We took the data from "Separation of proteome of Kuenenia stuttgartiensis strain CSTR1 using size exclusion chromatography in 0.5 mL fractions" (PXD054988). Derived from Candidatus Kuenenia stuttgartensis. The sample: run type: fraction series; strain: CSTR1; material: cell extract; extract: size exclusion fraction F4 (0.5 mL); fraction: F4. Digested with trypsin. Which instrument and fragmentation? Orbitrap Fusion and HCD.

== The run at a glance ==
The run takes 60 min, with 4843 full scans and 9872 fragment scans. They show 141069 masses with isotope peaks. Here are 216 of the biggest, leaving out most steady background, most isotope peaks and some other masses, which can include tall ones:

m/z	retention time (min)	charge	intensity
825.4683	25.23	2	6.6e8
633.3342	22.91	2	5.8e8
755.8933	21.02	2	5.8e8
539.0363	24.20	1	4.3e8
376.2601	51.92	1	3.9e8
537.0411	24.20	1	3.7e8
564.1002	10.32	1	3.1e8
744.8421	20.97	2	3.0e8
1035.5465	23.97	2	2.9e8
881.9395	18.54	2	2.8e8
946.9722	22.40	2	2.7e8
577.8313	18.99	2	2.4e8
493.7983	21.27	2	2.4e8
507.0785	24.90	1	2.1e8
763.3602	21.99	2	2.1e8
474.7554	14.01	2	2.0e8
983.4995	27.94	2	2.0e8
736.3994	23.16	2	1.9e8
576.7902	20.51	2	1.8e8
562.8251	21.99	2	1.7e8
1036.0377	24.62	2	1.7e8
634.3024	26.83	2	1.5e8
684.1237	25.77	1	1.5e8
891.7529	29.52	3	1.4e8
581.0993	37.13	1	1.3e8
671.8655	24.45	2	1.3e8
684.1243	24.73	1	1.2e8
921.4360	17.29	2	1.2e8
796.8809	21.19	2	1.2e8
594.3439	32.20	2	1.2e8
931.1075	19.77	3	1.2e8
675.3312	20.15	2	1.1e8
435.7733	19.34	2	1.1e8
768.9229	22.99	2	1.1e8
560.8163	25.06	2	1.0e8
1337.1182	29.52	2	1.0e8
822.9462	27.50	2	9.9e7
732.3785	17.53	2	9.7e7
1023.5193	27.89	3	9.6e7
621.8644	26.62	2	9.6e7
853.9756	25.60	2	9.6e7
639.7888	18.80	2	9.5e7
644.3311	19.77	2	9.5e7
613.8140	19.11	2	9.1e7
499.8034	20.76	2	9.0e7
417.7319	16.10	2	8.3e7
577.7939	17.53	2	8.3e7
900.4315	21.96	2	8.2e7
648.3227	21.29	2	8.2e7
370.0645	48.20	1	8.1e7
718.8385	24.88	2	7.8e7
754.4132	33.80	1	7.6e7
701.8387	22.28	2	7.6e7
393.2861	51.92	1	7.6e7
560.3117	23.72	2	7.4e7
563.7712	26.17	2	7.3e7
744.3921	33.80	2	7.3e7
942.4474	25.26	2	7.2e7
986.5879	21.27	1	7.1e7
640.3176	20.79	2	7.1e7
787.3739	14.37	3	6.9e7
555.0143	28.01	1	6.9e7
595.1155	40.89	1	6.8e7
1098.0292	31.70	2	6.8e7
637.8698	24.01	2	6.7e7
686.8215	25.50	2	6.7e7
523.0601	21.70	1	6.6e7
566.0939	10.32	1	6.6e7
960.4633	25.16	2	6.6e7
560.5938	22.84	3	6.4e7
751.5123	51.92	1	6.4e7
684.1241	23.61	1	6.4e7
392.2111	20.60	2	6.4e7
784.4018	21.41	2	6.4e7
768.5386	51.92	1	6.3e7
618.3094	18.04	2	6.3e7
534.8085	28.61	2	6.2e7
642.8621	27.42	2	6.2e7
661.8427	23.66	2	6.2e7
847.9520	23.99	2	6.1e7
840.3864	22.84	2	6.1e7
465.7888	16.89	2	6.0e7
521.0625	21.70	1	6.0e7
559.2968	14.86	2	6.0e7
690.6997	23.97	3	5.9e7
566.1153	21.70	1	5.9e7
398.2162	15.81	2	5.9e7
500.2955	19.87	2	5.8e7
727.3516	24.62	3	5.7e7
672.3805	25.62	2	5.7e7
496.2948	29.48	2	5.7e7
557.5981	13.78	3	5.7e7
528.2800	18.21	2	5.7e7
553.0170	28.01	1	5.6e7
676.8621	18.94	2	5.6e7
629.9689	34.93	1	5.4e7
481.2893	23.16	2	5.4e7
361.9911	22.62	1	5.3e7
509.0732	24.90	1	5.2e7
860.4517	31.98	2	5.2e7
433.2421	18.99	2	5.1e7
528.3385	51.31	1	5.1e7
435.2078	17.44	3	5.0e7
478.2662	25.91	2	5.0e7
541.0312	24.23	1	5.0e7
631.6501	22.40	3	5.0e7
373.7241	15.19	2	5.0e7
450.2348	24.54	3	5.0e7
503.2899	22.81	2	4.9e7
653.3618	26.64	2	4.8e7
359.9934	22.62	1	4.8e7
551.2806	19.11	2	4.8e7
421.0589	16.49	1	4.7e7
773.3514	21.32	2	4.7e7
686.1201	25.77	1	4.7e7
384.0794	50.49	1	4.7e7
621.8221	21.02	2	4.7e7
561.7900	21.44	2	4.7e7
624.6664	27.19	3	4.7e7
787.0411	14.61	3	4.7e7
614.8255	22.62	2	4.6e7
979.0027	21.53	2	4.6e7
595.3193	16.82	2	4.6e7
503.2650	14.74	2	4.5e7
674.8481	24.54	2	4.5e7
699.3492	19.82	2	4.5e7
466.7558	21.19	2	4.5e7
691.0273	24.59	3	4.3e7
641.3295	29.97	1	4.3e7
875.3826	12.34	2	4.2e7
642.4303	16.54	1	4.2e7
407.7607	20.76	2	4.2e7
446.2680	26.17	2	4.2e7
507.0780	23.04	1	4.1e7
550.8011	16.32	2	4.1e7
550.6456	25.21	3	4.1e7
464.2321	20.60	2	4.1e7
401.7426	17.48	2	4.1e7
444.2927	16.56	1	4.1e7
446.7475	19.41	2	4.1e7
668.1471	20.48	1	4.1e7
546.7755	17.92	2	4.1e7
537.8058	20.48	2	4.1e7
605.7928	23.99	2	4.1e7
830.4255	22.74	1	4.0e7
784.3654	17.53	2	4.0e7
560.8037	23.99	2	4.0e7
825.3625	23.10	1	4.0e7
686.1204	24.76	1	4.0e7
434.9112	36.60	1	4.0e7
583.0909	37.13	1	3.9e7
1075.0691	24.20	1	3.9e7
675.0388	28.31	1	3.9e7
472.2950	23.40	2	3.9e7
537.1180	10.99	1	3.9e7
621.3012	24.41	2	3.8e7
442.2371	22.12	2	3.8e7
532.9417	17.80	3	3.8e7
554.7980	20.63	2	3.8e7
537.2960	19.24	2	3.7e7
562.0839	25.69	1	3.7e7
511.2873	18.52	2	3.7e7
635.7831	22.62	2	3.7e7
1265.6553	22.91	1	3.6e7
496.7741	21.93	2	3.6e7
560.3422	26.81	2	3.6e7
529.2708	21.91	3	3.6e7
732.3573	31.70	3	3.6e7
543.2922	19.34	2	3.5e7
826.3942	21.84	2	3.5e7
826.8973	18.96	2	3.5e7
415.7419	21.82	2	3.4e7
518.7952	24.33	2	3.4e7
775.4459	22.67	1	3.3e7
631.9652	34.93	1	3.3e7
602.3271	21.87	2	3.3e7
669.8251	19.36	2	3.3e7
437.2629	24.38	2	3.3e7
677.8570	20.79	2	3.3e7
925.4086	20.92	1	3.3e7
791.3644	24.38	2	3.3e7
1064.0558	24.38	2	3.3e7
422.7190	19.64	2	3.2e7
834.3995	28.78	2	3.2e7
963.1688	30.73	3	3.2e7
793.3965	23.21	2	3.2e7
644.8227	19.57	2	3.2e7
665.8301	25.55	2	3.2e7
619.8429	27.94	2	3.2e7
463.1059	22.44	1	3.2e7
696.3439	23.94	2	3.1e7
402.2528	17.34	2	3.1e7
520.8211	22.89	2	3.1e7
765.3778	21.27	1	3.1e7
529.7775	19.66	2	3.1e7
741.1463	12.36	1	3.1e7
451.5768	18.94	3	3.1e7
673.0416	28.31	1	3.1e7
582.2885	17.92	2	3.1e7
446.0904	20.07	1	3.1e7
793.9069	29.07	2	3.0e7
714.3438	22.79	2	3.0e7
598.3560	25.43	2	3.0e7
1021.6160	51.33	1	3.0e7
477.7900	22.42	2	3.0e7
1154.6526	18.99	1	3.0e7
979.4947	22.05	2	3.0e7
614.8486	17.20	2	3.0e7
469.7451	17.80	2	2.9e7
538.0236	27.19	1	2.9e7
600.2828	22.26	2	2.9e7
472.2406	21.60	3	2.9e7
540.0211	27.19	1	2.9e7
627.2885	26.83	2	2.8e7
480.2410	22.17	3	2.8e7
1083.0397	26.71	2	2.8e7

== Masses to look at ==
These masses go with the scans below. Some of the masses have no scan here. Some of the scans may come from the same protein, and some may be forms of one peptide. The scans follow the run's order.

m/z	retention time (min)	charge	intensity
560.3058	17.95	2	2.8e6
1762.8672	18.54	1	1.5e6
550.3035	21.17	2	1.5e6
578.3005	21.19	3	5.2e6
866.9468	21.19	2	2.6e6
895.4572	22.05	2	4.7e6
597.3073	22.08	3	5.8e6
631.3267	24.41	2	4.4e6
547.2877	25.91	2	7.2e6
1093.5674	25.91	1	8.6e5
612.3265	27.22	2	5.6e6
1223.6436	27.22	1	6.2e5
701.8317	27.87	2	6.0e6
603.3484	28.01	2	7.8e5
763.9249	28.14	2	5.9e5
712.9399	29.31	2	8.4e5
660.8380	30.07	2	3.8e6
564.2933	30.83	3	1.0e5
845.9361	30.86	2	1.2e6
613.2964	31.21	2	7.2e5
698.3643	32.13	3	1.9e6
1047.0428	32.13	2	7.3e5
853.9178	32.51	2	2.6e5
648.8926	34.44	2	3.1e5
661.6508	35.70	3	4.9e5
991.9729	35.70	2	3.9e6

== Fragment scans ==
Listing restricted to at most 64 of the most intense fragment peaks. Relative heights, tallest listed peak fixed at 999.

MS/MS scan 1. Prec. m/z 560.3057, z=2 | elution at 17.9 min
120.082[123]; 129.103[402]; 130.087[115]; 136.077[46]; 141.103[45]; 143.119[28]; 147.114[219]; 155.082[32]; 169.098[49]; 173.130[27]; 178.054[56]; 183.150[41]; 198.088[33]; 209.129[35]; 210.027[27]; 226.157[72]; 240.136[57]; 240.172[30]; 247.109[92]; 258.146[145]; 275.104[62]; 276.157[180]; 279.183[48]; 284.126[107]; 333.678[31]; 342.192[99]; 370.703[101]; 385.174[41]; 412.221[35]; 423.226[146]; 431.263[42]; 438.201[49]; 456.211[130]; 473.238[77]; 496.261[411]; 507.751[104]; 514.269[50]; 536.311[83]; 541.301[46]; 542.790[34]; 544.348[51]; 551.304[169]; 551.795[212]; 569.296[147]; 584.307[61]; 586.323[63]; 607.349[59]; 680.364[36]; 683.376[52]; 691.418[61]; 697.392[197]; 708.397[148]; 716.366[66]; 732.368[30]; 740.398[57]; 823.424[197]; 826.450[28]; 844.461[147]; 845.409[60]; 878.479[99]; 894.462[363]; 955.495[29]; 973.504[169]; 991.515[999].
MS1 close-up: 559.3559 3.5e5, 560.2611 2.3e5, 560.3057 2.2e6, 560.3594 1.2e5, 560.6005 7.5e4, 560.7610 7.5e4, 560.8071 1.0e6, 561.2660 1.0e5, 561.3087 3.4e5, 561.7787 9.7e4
Fragment ions:
120.082	F immonium
129.103	y1-H2O+
130.087	y1-NH3+
141.103	internal PA-CO
147.114	y1+
169.098	internal PA
209.129	b2-NH3+
226.157	b2+
258.146	y2-H2O+
276.157	y2+
279.183	b3-H2O+
284.126	internal PAD
385.174	internal PADT
412.221	b4+
423.226	y3+
456.211	internal PADTA
496.261	y9++
536.311	y4+
551.304	prec-H2O++
551.795	prec-NH3++
569.296	internal PADTAL
584.307	b6+
607.349	y5+
680.364	b7-NH3+
697.392	b7+
708.397	y6+
823.424	y7+
826.450	b8-H2O+
844.461	b8+
894.462	y8+
955.495	b9-H2O+
973.504	b9+
991.515	y9+
Proposed peptides:
1. KPADTALFEK: near certain
From: Peptidyl-prolyl cis-trans isomerase ppiD (ppiD, Q1Q206, Kuenenia stuttgartiensis)

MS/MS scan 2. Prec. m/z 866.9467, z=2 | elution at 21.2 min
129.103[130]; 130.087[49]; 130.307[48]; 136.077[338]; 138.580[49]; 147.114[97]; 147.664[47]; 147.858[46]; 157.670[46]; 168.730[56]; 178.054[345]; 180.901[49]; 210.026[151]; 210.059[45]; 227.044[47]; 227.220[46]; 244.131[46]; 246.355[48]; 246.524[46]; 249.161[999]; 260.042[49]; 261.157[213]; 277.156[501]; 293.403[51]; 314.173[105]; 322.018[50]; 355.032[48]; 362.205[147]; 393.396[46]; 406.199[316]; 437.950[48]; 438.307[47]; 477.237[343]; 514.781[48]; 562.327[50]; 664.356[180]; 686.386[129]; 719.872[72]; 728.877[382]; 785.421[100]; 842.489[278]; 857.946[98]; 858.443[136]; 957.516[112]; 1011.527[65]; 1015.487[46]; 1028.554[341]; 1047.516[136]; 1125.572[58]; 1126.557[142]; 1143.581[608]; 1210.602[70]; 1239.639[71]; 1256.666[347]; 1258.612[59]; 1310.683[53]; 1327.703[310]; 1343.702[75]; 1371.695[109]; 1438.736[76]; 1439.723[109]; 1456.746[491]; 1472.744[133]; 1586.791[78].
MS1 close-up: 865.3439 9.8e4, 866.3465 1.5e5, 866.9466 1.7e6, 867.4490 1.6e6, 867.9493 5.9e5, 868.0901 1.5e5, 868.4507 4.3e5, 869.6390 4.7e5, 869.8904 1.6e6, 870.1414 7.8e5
Fragment ions:
129.103	y1-H2O+
130.087	y1-NH3+
136.077	Y immonium
147.114	y1+
244.131	y2-NH3+
249.161	a2+
261.157	y2+
277.156	b2+
314.173	internal IEA
362.205	y3+
406.199	b3+
477.237	b4+
514.781	y9++
664.356	y12++
686.386	y6+
719.872	y13-H2O++
728.877	y13++
785.421	y14++
842.489	y7+
857.946	prec-H2O++
858.443	prec-NH3++
957.516	y8+
1011.527	y9-NH3+
1028.554	y9+
1047.516	b9+
1125.572	y10-H2O+
1126.557	b10-H2O+
1143.581	y10+
1239.639	y11-NH3+
1256.666	y11+
1258.612	b11+
1310.683	y12-NH3+
1327.703	y12+
1343.702	a12+
1371.695	b12+
1438.736	y13-H2O+
1439.723	y13-NH3+
1456.746	y13+
1472.744	b13+
1586.791	b14+
Proposed peptides:
1. YIEALDADRPNLTNK: near certain
From: Peptidyl-prolyl cis-trans isomerase ppiD (ppiD, Q1Q206, Kuenenia stuttgartiensis)

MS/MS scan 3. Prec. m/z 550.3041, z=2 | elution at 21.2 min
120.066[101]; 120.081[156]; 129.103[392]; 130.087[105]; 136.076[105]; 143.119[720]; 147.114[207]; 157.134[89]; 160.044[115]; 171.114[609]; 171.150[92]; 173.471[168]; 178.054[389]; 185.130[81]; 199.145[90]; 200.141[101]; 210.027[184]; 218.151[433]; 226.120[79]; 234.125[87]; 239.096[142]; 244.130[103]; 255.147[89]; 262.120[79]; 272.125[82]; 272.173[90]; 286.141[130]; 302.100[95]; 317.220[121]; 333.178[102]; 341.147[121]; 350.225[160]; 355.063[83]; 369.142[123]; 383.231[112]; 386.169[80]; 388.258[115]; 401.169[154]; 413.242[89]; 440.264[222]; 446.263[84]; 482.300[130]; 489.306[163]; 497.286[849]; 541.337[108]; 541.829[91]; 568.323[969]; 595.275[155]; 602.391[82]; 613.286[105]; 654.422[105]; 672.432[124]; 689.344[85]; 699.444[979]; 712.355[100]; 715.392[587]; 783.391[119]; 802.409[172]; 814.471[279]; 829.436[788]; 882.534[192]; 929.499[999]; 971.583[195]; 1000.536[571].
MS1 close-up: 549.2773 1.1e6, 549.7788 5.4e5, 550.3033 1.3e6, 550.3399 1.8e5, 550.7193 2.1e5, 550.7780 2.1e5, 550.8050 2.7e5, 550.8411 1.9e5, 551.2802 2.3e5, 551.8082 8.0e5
Fragment ions:
129.103	y1-H2O+
130.087	y1-NH3+
143.119	a2+
147.114	y1+
171.114	b2+
200.141	y2-H2O+
218.151	y2+
286.141	b3+
302.100	internal ADD
317.220	y3+
350.225	y7++
383.231	internal PLTA
388.258	y4+
401.169	b4+
482.300	internal PLTAV
489.306	y5+
602.391	y6+
699.444	y7+
712.355	b7+
783.391	b8+
814.471	y8+
929.499	y9+
1000.536	y10+
Proposed peptides:
1. VADDPLTAVAK: near certain
From: Cell shape-determining protein MreB (mreB, Q1PZZ1, Kuenenia stuttgartiensis)

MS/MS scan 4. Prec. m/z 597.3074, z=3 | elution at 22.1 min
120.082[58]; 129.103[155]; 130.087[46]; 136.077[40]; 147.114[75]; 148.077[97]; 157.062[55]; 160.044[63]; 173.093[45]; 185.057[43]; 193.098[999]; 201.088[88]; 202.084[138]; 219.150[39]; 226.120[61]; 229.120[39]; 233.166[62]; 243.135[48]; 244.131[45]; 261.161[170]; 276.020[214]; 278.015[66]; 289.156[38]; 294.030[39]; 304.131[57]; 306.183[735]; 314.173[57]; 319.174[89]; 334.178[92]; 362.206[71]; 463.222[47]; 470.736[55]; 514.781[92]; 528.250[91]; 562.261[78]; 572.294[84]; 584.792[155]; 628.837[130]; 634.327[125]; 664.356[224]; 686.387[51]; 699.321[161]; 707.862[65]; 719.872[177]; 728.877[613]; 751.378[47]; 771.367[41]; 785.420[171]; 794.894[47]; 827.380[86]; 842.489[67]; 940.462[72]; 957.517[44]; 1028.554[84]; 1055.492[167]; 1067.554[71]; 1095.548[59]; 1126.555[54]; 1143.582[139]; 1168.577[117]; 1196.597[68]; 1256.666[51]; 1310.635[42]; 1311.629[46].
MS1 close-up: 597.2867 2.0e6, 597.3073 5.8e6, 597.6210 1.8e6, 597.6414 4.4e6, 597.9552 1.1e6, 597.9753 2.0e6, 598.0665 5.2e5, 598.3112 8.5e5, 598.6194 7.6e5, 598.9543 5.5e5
Relative to scan 2, this peptide measures about 57.02 Da heavier. The peaks in common include that scan's y8+, y9+, y9++, y10+, y11+, y12++, y13++ and y14++. Shifted by that mass: that scan's b2+ to 334.178, b3+ to 463.222.
Fragment ions:
129.103	y1-H2O+
130.087	y1-NH3+
136.077	Y immonium
147.114	y1+
173.093	y3-NH3++
193.098	a1+
201.088	internal EA
229.120	internal LD
243.135	internal IE
244.131	y2-NH3+
261.161	y2+
306.183	a2+
314.173	internal IEA
334.178	b2+
362.206	y3+
463.222	b3+
514.781	y9++
572.294	y10++
628.837	y11++
664.356	y12++
686.387	y6+
719.872	y13-H2O++
728.877	y13++
785.420	y14++
842.489	y7+
957.517	y8+
1028.554	y9+
1126.555	y10-NH3+
1143.582	y10+
1256.666	y11+
Proposed peptides:
1. [Carbamidomethyl]-YIEALDADRPNLTNK: likely
From: Peptidyl-prolyl cis-trans isomerase ppiD (ppiD, Q1Q206, Kuenenia stuttgartiensis), if the peptide is right

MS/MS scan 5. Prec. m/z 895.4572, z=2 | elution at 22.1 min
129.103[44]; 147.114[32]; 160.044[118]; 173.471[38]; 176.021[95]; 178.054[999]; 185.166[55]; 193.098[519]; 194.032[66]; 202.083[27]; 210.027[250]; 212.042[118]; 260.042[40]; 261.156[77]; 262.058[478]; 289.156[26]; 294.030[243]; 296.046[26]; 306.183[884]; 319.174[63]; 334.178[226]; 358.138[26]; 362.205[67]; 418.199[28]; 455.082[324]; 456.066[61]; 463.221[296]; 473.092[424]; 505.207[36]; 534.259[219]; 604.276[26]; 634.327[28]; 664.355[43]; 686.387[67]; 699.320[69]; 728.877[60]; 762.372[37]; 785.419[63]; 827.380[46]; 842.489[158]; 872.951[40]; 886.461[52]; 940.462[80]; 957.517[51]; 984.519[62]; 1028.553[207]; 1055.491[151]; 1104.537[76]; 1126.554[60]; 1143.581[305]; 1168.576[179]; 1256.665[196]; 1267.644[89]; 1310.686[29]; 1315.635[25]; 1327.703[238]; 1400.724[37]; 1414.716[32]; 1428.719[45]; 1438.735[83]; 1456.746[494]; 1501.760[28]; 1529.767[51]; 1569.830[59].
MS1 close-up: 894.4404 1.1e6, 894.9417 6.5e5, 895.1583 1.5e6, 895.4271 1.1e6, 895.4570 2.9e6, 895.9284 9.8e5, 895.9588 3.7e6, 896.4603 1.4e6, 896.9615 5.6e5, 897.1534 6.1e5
Against scan 2, this peptide measures about 57.02 Da heavier. Recurring here: that scan's y9+, y10+, y11+, y12+, y12++, y13+, y13++ and y14++. Moved by the same mass: that scan's b2+ to 334.178, b3+ to 463.221, b4+ to 534.259, b9+ to 1104.537, b11+ to 1315.635.
Fragment ions:
129.103	y1-H2O+
147.114	y1+
193.098	a1+
261.156	y2+
306.183	a2+
334.178	b2+
362.205	y3+
463.221	b3+
534.259	b4+
664.355	y12++
686.387	y6+
728.877	y13++
762.372	b6+
785.419	y14++
842.489	y7+
886.461	prec-H2O++
957.517	y8+
1028.553	y9+
1104.537	b9+
1126.554	y10-NH3+
1143.581	y10+
1256.665	y11+
1310.686	y12-NH3+
1315.635	b11+
1327.703	y12+
1400.724	a12+
1428.719	b12+
1438.735	y13-H2O+
1456.746	y13+
1529.767	b13+
1569.830	y14+
Proposed peptides:
1. [Carbamidomethyl]-YIEALDADRPNLTNK: likely
From: Peptidyl-prolyl cis-trans isomerase ppiD (ppiD, Q1Q206, Kuenenia stuttgartiensis), if the peptide is right

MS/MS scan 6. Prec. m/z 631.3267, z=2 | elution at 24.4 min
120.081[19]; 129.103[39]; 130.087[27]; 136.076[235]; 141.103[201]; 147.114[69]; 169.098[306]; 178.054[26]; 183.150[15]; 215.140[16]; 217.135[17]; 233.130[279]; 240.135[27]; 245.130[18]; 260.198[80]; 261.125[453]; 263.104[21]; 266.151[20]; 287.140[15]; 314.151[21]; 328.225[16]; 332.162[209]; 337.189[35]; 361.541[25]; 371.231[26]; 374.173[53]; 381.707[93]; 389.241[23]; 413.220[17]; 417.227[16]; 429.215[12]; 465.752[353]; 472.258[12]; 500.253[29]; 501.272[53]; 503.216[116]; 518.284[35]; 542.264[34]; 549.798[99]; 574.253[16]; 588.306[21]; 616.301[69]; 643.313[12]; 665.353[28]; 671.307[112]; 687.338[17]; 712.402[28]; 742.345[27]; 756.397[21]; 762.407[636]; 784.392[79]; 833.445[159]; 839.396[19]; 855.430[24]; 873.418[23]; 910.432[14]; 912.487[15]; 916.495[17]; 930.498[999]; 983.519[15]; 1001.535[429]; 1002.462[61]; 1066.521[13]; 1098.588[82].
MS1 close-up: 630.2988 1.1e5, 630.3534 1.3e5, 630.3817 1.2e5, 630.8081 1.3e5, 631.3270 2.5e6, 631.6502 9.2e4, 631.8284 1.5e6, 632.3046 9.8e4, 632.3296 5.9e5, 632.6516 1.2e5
Fragment ions:
120.081	F immonium
129.103	y1-H2O+
130.087	y1-NH3+
136.076	Y immonium
141.103	internal PA-CO
147.114	y1+
169.098	internal PA
217.135	internal PF-CO
233.130	a2+
240.135	internal APA
245.130	internal PF
260.198	y2+
261.125	b2+
266.151	internal PAP
314.151	b3-H2O+
332.162	b3+
337.189	internal PAPA
371.231	y3-H2O+
374.173	internal PFE
381.707	y6++
389.241	y3+
413.220	internal PAPF
417.227	y7++
429.215	b4+
465.752	y8++
472.258	a5+
500.253	b5+
501.272	y9++
503.216	internal PFEE
518.284	y4+
542.264	internal PAPFE
549.798	y10++
616.301	internal PFEEI
665.353	y5+
671.307	internal PAPFEE
762.407	y6+
833.445	y7+
873.418	b8+
912.487	y8-H2O+
930.498	y8+
983.519	y9-H2O+
1001.535	y9+
1002.462	b9+
1098.588	y10+
Proposed peptides:
1. YPAPAPFEEIK: near certain
From: Peptidyl-prolyl cis-trans isomerase ppiD (ppiD, Q1Q206, Kuenenia stuttgartiensis)

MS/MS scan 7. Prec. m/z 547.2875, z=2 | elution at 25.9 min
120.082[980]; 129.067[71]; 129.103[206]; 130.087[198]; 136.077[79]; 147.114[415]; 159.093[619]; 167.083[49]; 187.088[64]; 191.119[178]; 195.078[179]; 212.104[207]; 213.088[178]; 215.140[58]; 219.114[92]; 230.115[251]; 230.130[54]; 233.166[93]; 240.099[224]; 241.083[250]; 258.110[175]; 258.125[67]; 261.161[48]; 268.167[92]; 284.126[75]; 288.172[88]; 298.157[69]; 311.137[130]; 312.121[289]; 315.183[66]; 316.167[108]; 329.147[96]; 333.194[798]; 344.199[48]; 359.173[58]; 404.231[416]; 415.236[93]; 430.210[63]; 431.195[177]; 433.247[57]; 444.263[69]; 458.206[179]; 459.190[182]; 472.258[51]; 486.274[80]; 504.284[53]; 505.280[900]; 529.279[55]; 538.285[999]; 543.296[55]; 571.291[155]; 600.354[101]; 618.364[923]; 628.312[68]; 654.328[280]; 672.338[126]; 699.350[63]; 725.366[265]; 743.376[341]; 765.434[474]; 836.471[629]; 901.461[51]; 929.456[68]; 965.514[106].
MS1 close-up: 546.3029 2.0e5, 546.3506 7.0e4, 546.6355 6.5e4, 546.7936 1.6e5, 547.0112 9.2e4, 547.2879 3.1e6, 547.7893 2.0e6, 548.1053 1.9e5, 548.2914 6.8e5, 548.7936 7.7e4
Fragment ions:
120.082	F immonium
129.103	y1-H2O+
130.087	y1-NH3+
147.114	y1+
159.093	W immonium
191.119	internal AF-CO
215.140	internal LT
219.114	internal AF
230.115	a2+
230.130	internal AW-CO
233.166	internal FL-CO
240.099	b2-H2O+
241.083	b2-NH3+
258.110	b2+
258.125	internal AW
261.161	internal FL
311.137	b3-H2O+
312.121	b3-NH3+
315.183	y2-H2O+
316.167	y2-NH3+
329.147	b3+
333.194	y2+
359.173	internal TAW
404.231	y3+
433.247	internal AFLT
458.206	b4-H2O+
459.190	b4-NH3+
472.258	internal LTAW
505.280	y4+
538.285	prec-H2O++
571.291	b5-H2O+
600.354	y5-H2O+
618.364	y5+
672.338	b6-H2O+
743.376	b7-H2O+
765.434	y6+
836.471	y7+
929.456	b8-H2O+
965.514	y8+
Proposed peptides:
1. QEAFLTAWK: near certain
From: Peptidyl-prolyl cis-trans isomerase ppiD (ppiD, Q1Q206, Kuenenia stuttgartiensis)

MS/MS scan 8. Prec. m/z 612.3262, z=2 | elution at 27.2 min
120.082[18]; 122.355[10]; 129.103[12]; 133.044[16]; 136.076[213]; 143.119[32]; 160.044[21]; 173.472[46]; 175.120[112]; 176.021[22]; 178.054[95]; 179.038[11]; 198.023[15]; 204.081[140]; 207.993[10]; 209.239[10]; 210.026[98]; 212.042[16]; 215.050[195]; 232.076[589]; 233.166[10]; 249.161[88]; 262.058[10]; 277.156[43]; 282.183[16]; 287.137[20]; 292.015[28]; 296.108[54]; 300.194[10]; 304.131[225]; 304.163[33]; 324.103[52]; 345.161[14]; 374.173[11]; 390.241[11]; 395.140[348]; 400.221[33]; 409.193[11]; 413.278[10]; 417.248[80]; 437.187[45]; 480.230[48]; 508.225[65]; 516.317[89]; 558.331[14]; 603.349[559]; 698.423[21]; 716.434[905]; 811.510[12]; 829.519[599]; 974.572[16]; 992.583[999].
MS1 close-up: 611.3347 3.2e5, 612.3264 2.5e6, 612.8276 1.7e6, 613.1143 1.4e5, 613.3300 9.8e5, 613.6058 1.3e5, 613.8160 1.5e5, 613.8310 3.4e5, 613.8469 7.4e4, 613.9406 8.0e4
Fragment ions:
133.044	C(cam) immonium
136.076	Y immonium
175.120	y1+
204.081	a2+
232.076	b2+
249.161	internal YI-CO
277.156	internal YI
282.183	internal ISV-H2O
287.137	y2-NH3+
296.108	internal C[Carbamidomethyl]Y-CO
300.194	internal ISV
304.163	y2+
324.103	internal C[Carbamidomethyl]Y
390.241	internal YII
395.140	b3+
400.221	y3-NH3+
413.278	internal IISV
417.248	y3+
437.187	internal C[Carbamidomethyl]YI
480.230	a4+
508.225	b4+
516.317	y4+
603.349	y5+
698.423	y6-H2O+
716.434	y6+
811.510	y7-H2O+
829.519	y7+
974.572	y8-H2O+
992.583	y8+
Proposed peptides:
1. AC[Carbamidomethyl]YIISVIER: near certain
From: Peptidyl-prolyl cis-trans isomerase ppiD (ppiD, Q1Q206, Kuenenia stuttgartiensis)

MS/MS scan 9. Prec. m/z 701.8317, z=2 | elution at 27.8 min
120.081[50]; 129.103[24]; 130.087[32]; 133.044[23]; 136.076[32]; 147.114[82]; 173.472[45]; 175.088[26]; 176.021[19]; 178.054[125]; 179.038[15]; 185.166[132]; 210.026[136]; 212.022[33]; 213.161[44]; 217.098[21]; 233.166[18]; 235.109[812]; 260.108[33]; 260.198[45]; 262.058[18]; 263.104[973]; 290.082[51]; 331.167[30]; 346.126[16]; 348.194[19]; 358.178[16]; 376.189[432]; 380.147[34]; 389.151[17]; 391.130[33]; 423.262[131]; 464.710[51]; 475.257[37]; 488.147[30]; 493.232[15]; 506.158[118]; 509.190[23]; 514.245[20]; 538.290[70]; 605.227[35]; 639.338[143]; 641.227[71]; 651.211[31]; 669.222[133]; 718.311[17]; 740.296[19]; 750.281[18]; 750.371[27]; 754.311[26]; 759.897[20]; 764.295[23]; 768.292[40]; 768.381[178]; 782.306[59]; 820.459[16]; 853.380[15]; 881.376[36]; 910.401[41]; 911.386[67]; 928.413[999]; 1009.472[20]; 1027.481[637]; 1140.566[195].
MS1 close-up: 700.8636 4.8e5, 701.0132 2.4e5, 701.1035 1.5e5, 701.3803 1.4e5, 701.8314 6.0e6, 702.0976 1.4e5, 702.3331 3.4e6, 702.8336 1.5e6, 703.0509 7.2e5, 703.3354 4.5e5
Fragment ions:
120.081	F immonium
129.103	y1-H2O+
130.087	y1-NH3+
133.044	C(cam) immonium
136.076	Y immonium
147.114	y1+
185.166	internal LV-CO
213.161	internal LV
235.109	a2+
260.108	internal VC[Carbamidomethyl]
260.198	y2+
263.104	b2+
290.082	internal C[Carbamidomethyl]E
346.126	internal ETD
348.194	a3+
358.178	b3-H2O+
376.189	b3+
380.147	internal TDY
389.151	internal VC[Carbamidomethyl]E
391.130	internal C[Carbamidomethyl]ET
423.262	y3+
464.710	y7++
475.257	b4+
493.232	internal TDYI
506.158	internal C[Carbamidomethyl]ETD
509.190	internal ETDY
514.245	y8++
538.290	y4+
639.338	y5+
750.371	y6-H2O+
768.381	y6+
910.401	y7-H2O+
911.386	y7-NH3+
928.413	y7+
1009.472	y8-H2O+
1027.481	y8+
1140.566	y9+
Proposed peptides:
1. DFLVC[Carbamidomethyl]ETDYIK: near certain
From: Peptidyl-prolyl cis-trans isomerase ppiD (ppiD, Q1Q206, Kuenenia stuttgartiensis)

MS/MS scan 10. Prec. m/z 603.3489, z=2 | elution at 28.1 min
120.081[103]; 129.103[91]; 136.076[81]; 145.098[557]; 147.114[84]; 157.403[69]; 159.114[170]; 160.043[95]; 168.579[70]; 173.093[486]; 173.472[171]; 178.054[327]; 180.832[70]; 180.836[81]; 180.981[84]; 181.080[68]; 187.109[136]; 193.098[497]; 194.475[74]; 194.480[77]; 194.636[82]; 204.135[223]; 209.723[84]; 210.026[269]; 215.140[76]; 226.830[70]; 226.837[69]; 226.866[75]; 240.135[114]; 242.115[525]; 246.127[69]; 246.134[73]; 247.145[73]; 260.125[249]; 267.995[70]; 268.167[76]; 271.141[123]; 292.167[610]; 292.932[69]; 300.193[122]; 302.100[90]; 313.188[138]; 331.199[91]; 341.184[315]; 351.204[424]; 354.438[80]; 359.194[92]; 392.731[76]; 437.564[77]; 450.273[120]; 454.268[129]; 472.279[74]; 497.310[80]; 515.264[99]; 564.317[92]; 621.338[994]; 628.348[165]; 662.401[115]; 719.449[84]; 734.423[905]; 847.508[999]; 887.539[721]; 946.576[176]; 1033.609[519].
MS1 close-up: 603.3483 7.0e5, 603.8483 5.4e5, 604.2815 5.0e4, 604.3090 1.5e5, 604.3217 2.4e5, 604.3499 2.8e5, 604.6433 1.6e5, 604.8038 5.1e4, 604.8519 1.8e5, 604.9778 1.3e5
Fragment ions:
120.081	F immonium
129.103	y1-H2O+
145.098	a2+
147.114	y1+
173.093	b2+
187.109	y2-NH3+
204.135	y2+
242.115	b3-H2O+
247.145	internal VF
260.125	b3+
271.141	internal GNV
300.193	internal SVL
331.199	a4+
341.184	b4-H2O+
351.204	y3+
359.194	b4+
450.273	y4+
454.268	b5-H2O+
472.279	b5+
564.317	y5+
621.338	y6+
734.423	y7+
847.508	y8+
946.576	y9+
1033.609	y10+
Proposed peptides:
1. TASVLLGNVFGK: near certain
From: Endonuclease III (nth, Q1Q3W2, Kuenenia stuttgartiensis)

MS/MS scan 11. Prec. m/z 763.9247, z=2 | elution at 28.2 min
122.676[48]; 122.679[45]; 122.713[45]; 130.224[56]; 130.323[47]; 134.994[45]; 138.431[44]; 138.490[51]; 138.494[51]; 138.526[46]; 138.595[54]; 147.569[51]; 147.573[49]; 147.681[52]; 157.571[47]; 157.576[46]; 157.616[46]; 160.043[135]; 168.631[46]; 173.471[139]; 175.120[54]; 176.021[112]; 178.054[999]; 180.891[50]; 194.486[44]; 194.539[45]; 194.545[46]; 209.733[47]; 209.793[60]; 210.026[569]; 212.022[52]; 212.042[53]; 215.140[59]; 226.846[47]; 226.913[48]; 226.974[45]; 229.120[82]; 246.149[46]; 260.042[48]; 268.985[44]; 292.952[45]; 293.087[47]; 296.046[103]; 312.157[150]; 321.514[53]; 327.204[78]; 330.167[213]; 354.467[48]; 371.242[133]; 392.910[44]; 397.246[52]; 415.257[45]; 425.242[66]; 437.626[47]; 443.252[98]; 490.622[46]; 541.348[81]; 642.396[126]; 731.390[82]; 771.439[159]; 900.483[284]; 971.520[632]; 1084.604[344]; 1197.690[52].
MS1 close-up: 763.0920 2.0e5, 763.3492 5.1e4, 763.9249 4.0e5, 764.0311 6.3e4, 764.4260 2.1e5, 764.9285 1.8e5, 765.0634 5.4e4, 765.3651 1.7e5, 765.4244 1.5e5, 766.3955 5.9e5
Fragment ions:
175.120	y1+
229.120	b2+
312.157	b3-H2O+
330.167	b3+
371.242	y3+
415.257	a4+
425.242	b4-H2O+
443.252	b4+
541.348	y5+
642.396	y6+
771.439	y7+
900.483	y8+
971.520	y9+
1084.604	y10+
1197.690	y11+
Proposed peptides:
1. LDTLLAEETGLPVR: near certain
From: Cell shape-determining protein MreB (mreB, Q1PZZ1, Kuenenia stuttgartiensis)

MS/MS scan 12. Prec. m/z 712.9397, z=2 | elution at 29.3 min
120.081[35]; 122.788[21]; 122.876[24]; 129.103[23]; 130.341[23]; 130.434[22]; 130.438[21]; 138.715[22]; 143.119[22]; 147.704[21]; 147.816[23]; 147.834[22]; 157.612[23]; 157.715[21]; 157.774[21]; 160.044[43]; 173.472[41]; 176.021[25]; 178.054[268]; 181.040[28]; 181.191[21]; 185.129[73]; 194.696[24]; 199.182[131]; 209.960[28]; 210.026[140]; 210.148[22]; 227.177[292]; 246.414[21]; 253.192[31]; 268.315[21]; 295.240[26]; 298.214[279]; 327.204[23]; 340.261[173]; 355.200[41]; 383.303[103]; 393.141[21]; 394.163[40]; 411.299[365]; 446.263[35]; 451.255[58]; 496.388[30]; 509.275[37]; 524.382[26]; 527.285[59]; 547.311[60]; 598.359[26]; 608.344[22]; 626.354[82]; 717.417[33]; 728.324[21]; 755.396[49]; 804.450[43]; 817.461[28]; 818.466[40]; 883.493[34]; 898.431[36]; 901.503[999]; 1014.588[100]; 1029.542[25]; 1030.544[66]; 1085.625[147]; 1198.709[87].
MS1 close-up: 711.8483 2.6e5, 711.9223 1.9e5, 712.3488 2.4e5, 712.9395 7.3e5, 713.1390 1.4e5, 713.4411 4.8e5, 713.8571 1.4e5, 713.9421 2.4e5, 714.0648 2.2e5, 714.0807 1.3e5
Fragment ions:
129.103	y1-H2O+
185.129	internal IA
199.182	a2+
227.177	b2+
298.214	internal LIA
340.261	b3+
355.200	internal IPSG
383.303	a4+
411.299	b4+
446.263	y4+
451.255	y9++
496.388	a5+
524.382	b5+
527.285	internal PSGITA
547.311	y5+
717.417	y7+
804.450	y8+
883.493	y9-H2O+
901.503	y9+
1014.588	y10+
1085.625	y11+
1198.709	y12+
Proposed peptides:
1. ILIAIPSGITAVEK: near certain
From: Cell shape-determining protein MreB (mreB, Q1PZZ1, Kuenenia stuttgartiensis)

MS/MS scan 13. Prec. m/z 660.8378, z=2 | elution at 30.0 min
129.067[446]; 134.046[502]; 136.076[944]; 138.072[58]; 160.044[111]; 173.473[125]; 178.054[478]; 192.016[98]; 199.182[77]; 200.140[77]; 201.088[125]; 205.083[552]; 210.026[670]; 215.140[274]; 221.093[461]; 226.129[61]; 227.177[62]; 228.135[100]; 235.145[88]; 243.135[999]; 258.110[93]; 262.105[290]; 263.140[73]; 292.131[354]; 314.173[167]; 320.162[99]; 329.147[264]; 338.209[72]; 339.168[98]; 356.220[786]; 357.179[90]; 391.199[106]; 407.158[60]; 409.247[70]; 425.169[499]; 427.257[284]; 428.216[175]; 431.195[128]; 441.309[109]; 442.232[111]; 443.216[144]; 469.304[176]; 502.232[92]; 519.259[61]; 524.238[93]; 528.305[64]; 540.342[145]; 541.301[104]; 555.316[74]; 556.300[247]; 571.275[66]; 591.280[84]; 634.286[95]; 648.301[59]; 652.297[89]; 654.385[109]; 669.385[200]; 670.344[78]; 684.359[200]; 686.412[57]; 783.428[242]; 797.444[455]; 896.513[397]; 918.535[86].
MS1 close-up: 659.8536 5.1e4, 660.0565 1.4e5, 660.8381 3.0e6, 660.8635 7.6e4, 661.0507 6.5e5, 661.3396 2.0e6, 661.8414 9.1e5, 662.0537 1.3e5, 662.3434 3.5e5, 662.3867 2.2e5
Fragment ions: none
Proposed peptides: unknown

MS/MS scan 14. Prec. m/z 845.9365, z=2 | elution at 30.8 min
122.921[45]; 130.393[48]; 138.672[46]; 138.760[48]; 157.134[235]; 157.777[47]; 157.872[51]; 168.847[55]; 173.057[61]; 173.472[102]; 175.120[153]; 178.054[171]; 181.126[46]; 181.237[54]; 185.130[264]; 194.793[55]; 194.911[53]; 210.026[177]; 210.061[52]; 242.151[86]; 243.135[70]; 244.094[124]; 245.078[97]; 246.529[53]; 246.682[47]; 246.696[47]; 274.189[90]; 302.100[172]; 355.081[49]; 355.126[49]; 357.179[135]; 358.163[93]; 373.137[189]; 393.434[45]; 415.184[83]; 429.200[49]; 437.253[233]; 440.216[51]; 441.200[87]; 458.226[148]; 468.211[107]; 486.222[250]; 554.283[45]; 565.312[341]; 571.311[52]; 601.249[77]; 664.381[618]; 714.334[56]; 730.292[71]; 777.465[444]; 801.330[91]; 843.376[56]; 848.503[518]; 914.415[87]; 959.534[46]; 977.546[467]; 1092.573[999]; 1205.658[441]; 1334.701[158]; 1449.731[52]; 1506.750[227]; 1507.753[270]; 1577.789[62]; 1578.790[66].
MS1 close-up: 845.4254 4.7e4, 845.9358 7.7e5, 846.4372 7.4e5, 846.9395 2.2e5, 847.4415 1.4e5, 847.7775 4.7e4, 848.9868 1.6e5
Fragment ions:
157.134	a2+
173.057	internal GD
175.120	y1+
185.130	b2+
242.151	b3+
243.135	internal EL
244.094	internal AGD
245.078	internal DE
274.189	y2+
302.100	internal GDE
357.179	b4+
358.163	internal DEL
373.137	internal AGDE
415.184	internal GDEL
429.200	internal LDEA
437.253	y3+
458.226	a5+
468.211	b5-H2O+
486.222	b5+
565.312	y4+
664.381	y5+
714.334	b7+
777.465	y6+
843.376	b8+
848.503	y7+
914.415	b9+
959.534	y8-H2O+
977.546	y8+
1092.573	y9+
1205.658	y10+
1334.701	y11+
1449.731	y12+
1506.750	y13+
1507.753	y13+ M+1
1577.789	y14+
1578.790	y14+ M+1
Proposed peptides:
1. IAGDELDEAIVQYVR: near certain
From: Cell shape-determining protein MreB (mreB, Q1PZZ1, Kuenenia stuttgartiensis)

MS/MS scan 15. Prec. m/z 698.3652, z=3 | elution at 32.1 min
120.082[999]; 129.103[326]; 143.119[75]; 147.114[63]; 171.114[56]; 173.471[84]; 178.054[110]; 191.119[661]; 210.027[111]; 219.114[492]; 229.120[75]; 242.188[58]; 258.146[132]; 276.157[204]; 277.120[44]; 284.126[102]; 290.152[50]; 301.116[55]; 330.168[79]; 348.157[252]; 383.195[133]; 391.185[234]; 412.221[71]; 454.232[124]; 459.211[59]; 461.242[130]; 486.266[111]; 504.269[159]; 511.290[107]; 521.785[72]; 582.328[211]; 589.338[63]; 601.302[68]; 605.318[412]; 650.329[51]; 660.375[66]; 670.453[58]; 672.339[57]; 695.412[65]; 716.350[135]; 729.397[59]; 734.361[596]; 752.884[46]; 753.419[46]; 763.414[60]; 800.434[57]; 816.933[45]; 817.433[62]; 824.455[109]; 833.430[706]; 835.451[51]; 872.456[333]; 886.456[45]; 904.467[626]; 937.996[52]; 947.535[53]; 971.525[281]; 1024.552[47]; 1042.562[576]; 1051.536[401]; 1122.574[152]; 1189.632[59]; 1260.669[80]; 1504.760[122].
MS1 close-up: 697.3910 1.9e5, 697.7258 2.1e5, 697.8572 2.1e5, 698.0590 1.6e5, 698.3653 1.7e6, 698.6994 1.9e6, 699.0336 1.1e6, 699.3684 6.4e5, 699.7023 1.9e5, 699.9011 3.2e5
Fragment ions:
120.082	F immonium
129.103	y1-H2O+
143.119	internal VA-CO
147.114	y1+
171.114	internal VA
191.119	a2+
219.114	b2+
229.120	internal EV
242.188	internal LK
258.146	y2-H2O+
276.157	y2+
277.120	internal FE
284.126	internal PGE
290.152	internal AFA
330.168	internal VET
348.157	b3+
383.195	internal PGEV
391.185	y3+
412.221	internal KPGE
454.232	internal PGEVA
459.211	internal ETLD
461.242	b4+
486.266	b9++
504.269	y4+
521.785	b10++
589.338	b5+
601.302	internal PGEVAF
605.318	y5+
716.350	y6-H2O+
734.361	y6+
752.884	y14++
816.933	y15++
817.433	y15++ M+1
833.430	y7+
872.456	b8+
886.456	y8-H2O+
904.467	y8+
937.996	y17++
971.525	b9+
1024.552	b10-H2O+
1042.562	b10+
1051.536	y9+
1122.574	y10+
1189.632	b11+
1260.669	b12+
1504.760	y14+
Proposed peptides:
1. AFELKPGEVAFAVETLDEK: near certain
From: Peptidyl-prolyl cis-trans isomerase ppiD (ppiD, Q1Q206, Kuenenia stuttgartiensis)
Likely also present: DGQFLALAEQFR, charge 2, m/z 697.86; its peaks: b3+ 301.116, y5+ 650.329, y6+ 763.414, y8+ 947.535

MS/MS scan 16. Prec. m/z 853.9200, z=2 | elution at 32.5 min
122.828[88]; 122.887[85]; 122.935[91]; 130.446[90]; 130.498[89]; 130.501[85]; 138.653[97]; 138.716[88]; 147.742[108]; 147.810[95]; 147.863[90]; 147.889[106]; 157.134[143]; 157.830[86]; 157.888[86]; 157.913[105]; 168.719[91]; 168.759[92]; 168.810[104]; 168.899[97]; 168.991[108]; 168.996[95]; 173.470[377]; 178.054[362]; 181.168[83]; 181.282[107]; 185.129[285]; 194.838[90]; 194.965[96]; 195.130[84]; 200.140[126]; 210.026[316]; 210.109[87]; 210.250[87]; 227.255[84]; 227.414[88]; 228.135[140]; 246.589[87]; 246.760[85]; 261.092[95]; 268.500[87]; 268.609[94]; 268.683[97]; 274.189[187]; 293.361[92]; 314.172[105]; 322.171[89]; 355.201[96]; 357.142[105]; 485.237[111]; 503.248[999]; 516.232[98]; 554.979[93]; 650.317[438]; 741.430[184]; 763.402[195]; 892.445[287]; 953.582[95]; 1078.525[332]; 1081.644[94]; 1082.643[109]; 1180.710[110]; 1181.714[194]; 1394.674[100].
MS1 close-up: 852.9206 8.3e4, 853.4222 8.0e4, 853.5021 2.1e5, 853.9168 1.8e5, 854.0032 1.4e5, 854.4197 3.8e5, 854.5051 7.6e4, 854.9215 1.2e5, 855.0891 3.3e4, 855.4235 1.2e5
Fragment ions:
157.134	a2+
185.129	b2+
314.172	b3+
357.142	internal PGSD
485.237	y5-H2O+
503.248	y5+
516.232	b5+
650.317	y6+
763.402	y7+
892.445	y8+
1078.525	y9+
Proposed peptides:
1. LAESDLWEIFPGSDK: near certain
From: Peptidyl-prolyl cis-trans isomerase ppiD (ppiD, Q1Q206, Kuenenia stuttgartiensis)

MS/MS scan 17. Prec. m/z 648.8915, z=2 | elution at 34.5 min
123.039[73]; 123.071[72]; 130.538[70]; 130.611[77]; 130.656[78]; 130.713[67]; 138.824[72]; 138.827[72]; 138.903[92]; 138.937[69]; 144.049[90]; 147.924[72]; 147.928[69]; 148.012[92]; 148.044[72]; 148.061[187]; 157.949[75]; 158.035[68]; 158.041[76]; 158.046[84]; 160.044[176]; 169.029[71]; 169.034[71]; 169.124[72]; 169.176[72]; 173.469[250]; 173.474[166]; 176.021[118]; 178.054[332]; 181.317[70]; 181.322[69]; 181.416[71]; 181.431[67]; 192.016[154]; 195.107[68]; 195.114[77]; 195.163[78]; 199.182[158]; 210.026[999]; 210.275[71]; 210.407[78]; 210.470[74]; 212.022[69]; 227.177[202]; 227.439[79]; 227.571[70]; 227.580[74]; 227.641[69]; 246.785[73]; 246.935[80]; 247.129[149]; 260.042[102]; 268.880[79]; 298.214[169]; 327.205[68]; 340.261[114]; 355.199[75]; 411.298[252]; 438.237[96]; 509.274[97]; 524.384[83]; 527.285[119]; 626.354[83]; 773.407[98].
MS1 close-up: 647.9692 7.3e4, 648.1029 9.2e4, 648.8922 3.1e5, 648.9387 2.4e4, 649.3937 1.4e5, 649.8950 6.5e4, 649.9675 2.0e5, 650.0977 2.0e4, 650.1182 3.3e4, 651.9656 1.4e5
Compared with scan 12, this peptide measures about 128.10 Da lighter. Recurring here: that scan's b2+, b3+, b4+ and b5+. Moved by the same mass: scan 12's y9+ to 773.407 (y8+ here).
Fragment ions:
148.061	y1+
199.182	a2+
227.177	b2+
247.129	y2+
340.261	b3+
411.298	b4+
524.384	b5+
773.407	y8+
Proposed peptides:
1. ILIAIPSGITAVE: near certain
From: Cell shape-determining protein MreB (mreB, Q1PZZ1, Kuenenia stuttgartiensis)

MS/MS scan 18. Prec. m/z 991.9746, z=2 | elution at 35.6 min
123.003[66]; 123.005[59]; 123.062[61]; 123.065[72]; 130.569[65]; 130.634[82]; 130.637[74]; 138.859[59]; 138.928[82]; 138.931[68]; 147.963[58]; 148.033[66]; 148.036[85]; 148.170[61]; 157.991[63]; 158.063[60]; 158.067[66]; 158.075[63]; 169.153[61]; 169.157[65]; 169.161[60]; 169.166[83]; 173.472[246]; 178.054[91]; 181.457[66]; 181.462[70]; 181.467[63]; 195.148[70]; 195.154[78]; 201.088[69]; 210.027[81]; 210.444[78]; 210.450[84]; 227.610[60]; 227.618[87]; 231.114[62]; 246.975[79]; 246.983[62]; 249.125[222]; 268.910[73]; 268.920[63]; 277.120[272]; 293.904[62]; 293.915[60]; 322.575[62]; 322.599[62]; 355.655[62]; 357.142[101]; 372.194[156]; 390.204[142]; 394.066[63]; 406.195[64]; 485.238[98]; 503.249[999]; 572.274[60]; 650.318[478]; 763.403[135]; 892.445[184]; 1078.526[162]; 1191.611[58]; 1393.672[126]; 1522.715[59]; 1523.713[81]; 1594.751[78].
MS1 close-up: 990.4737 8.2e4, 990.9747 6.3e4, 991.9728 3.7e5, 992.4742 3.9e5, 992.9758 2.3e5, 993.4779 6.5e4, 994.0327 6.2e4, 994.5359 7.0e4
Relative to scan 16, this peptide measures about 276.11 Da heavier. Shared peaks include that scan's y5+, y6+, y7+, y8+ and y9+.
Fragment ions:
201.088	internal AE
249.125	a2+
277.120	b2+
357.142	internal PGSD
372.194	b3-H2O+
390.204	b3+
406.195	y4+
485.238	y5-H2O+
503.249	y5+
572.274	b5-H2O+
650.318	y6+
763.403	y7+
892.445	y8+
1078.526	y9+
1191.611	y10+
1393.672	y12+
1522.715	y13+
1523.713	y13+ M+1
Proposed peptides:
1. EFLAESDLWEIFPGSDK: near certain
From: Peptidyl-prolyl cis-trans isomerase ppiD (ppiD, Q1Q206, Kuenenia stuttgartiensis)

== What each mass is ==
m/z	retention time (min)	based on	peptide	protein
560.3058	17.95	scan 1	KPADTALFEK	ppiD
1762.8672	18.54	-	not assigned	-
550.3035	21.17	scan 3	VADDPLTAVAK	mreB
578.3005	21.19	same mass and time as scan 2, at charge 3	YIEALDADRPNLTNK	ppiD
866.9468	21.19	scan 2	YIEALDADRPNLTNK	ppiD
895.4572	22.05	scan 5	[Carbamidomethyl]-YIEALDADRPNLTNK (uncertain)	ppiD, if the peptide is right
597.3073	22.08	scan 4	[Carbamidomethyl]-YIEALDADRPNLTNK (uncertain)	ppiD, if the peptide is right
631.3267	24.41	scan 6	YPAPAPFEEIK	ppiD
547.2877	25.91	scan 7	QEAFLTAWK	ppiD
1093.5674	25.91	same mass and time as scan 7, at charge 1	QEAFLTAWK	ppiD
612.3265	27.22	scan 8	AC[Carbamidomethyl]YIISVIER	ppiD
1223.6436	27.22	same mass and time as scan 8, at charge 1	AC[Carbamidomethyl]YIISVIER	ppiD
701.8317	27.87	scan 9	DFLVC[Carbamidomethyl]ETDYIK	ppiD
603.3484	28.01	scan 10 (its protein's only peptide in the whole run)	TASVLLGNVFGK	nth (rests on one peptide)
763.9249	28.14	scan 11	LDTLLAEETGLPVR	mreB
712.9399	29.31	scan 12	ILIAIPSGITAVEK	mreB
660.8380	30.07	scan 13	not assigned	-
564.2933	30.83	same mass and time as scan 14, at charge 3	IAGDELDEAIVQYVR	mreB
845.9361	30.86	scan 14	IAGDELDEAIVQYVR	mreB
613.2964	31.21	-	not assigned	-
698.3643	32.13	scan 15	AFELKPGEVAFAVETLDEK	ppiD
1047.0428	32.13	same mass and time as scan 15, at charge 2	AFELKPGEVAFAVETLDEK	ppiD
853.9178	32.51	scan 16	LAESDLWEIFPGSDK	ppiD
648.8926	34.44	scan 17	ILIAIPSGITAVE	mreB
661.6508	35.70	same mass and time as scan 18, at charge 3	EFLAESDLWEIFPGSDK	ppiD
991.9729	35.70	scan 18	EFLAESDLWEIFPGSDK	ppiD

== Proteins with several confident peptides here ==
- Scans 1, 2, 6, 7, 8, 9, 15, 16 and 18: 9 peptides of Peptidyl-prolyl cis-trans isomerase ppiD (ppiD, Q1Q206, Kuenenia stuttgartiensis). These scans cover residues 364-380, 413-423, 471-481, 493-546 and 560-568 of its 582 residues. Scans 4 and 5 may belong here too.
- Scans 3, 11, 12, 14 and 17: 5 peptides of Cell shape-determining protein MreB (mreB, Q1PZZ1, Kuenenia stuttgartiensis). These scans cover residues 111-124, 190-204 and 304-328 of its 351 residues.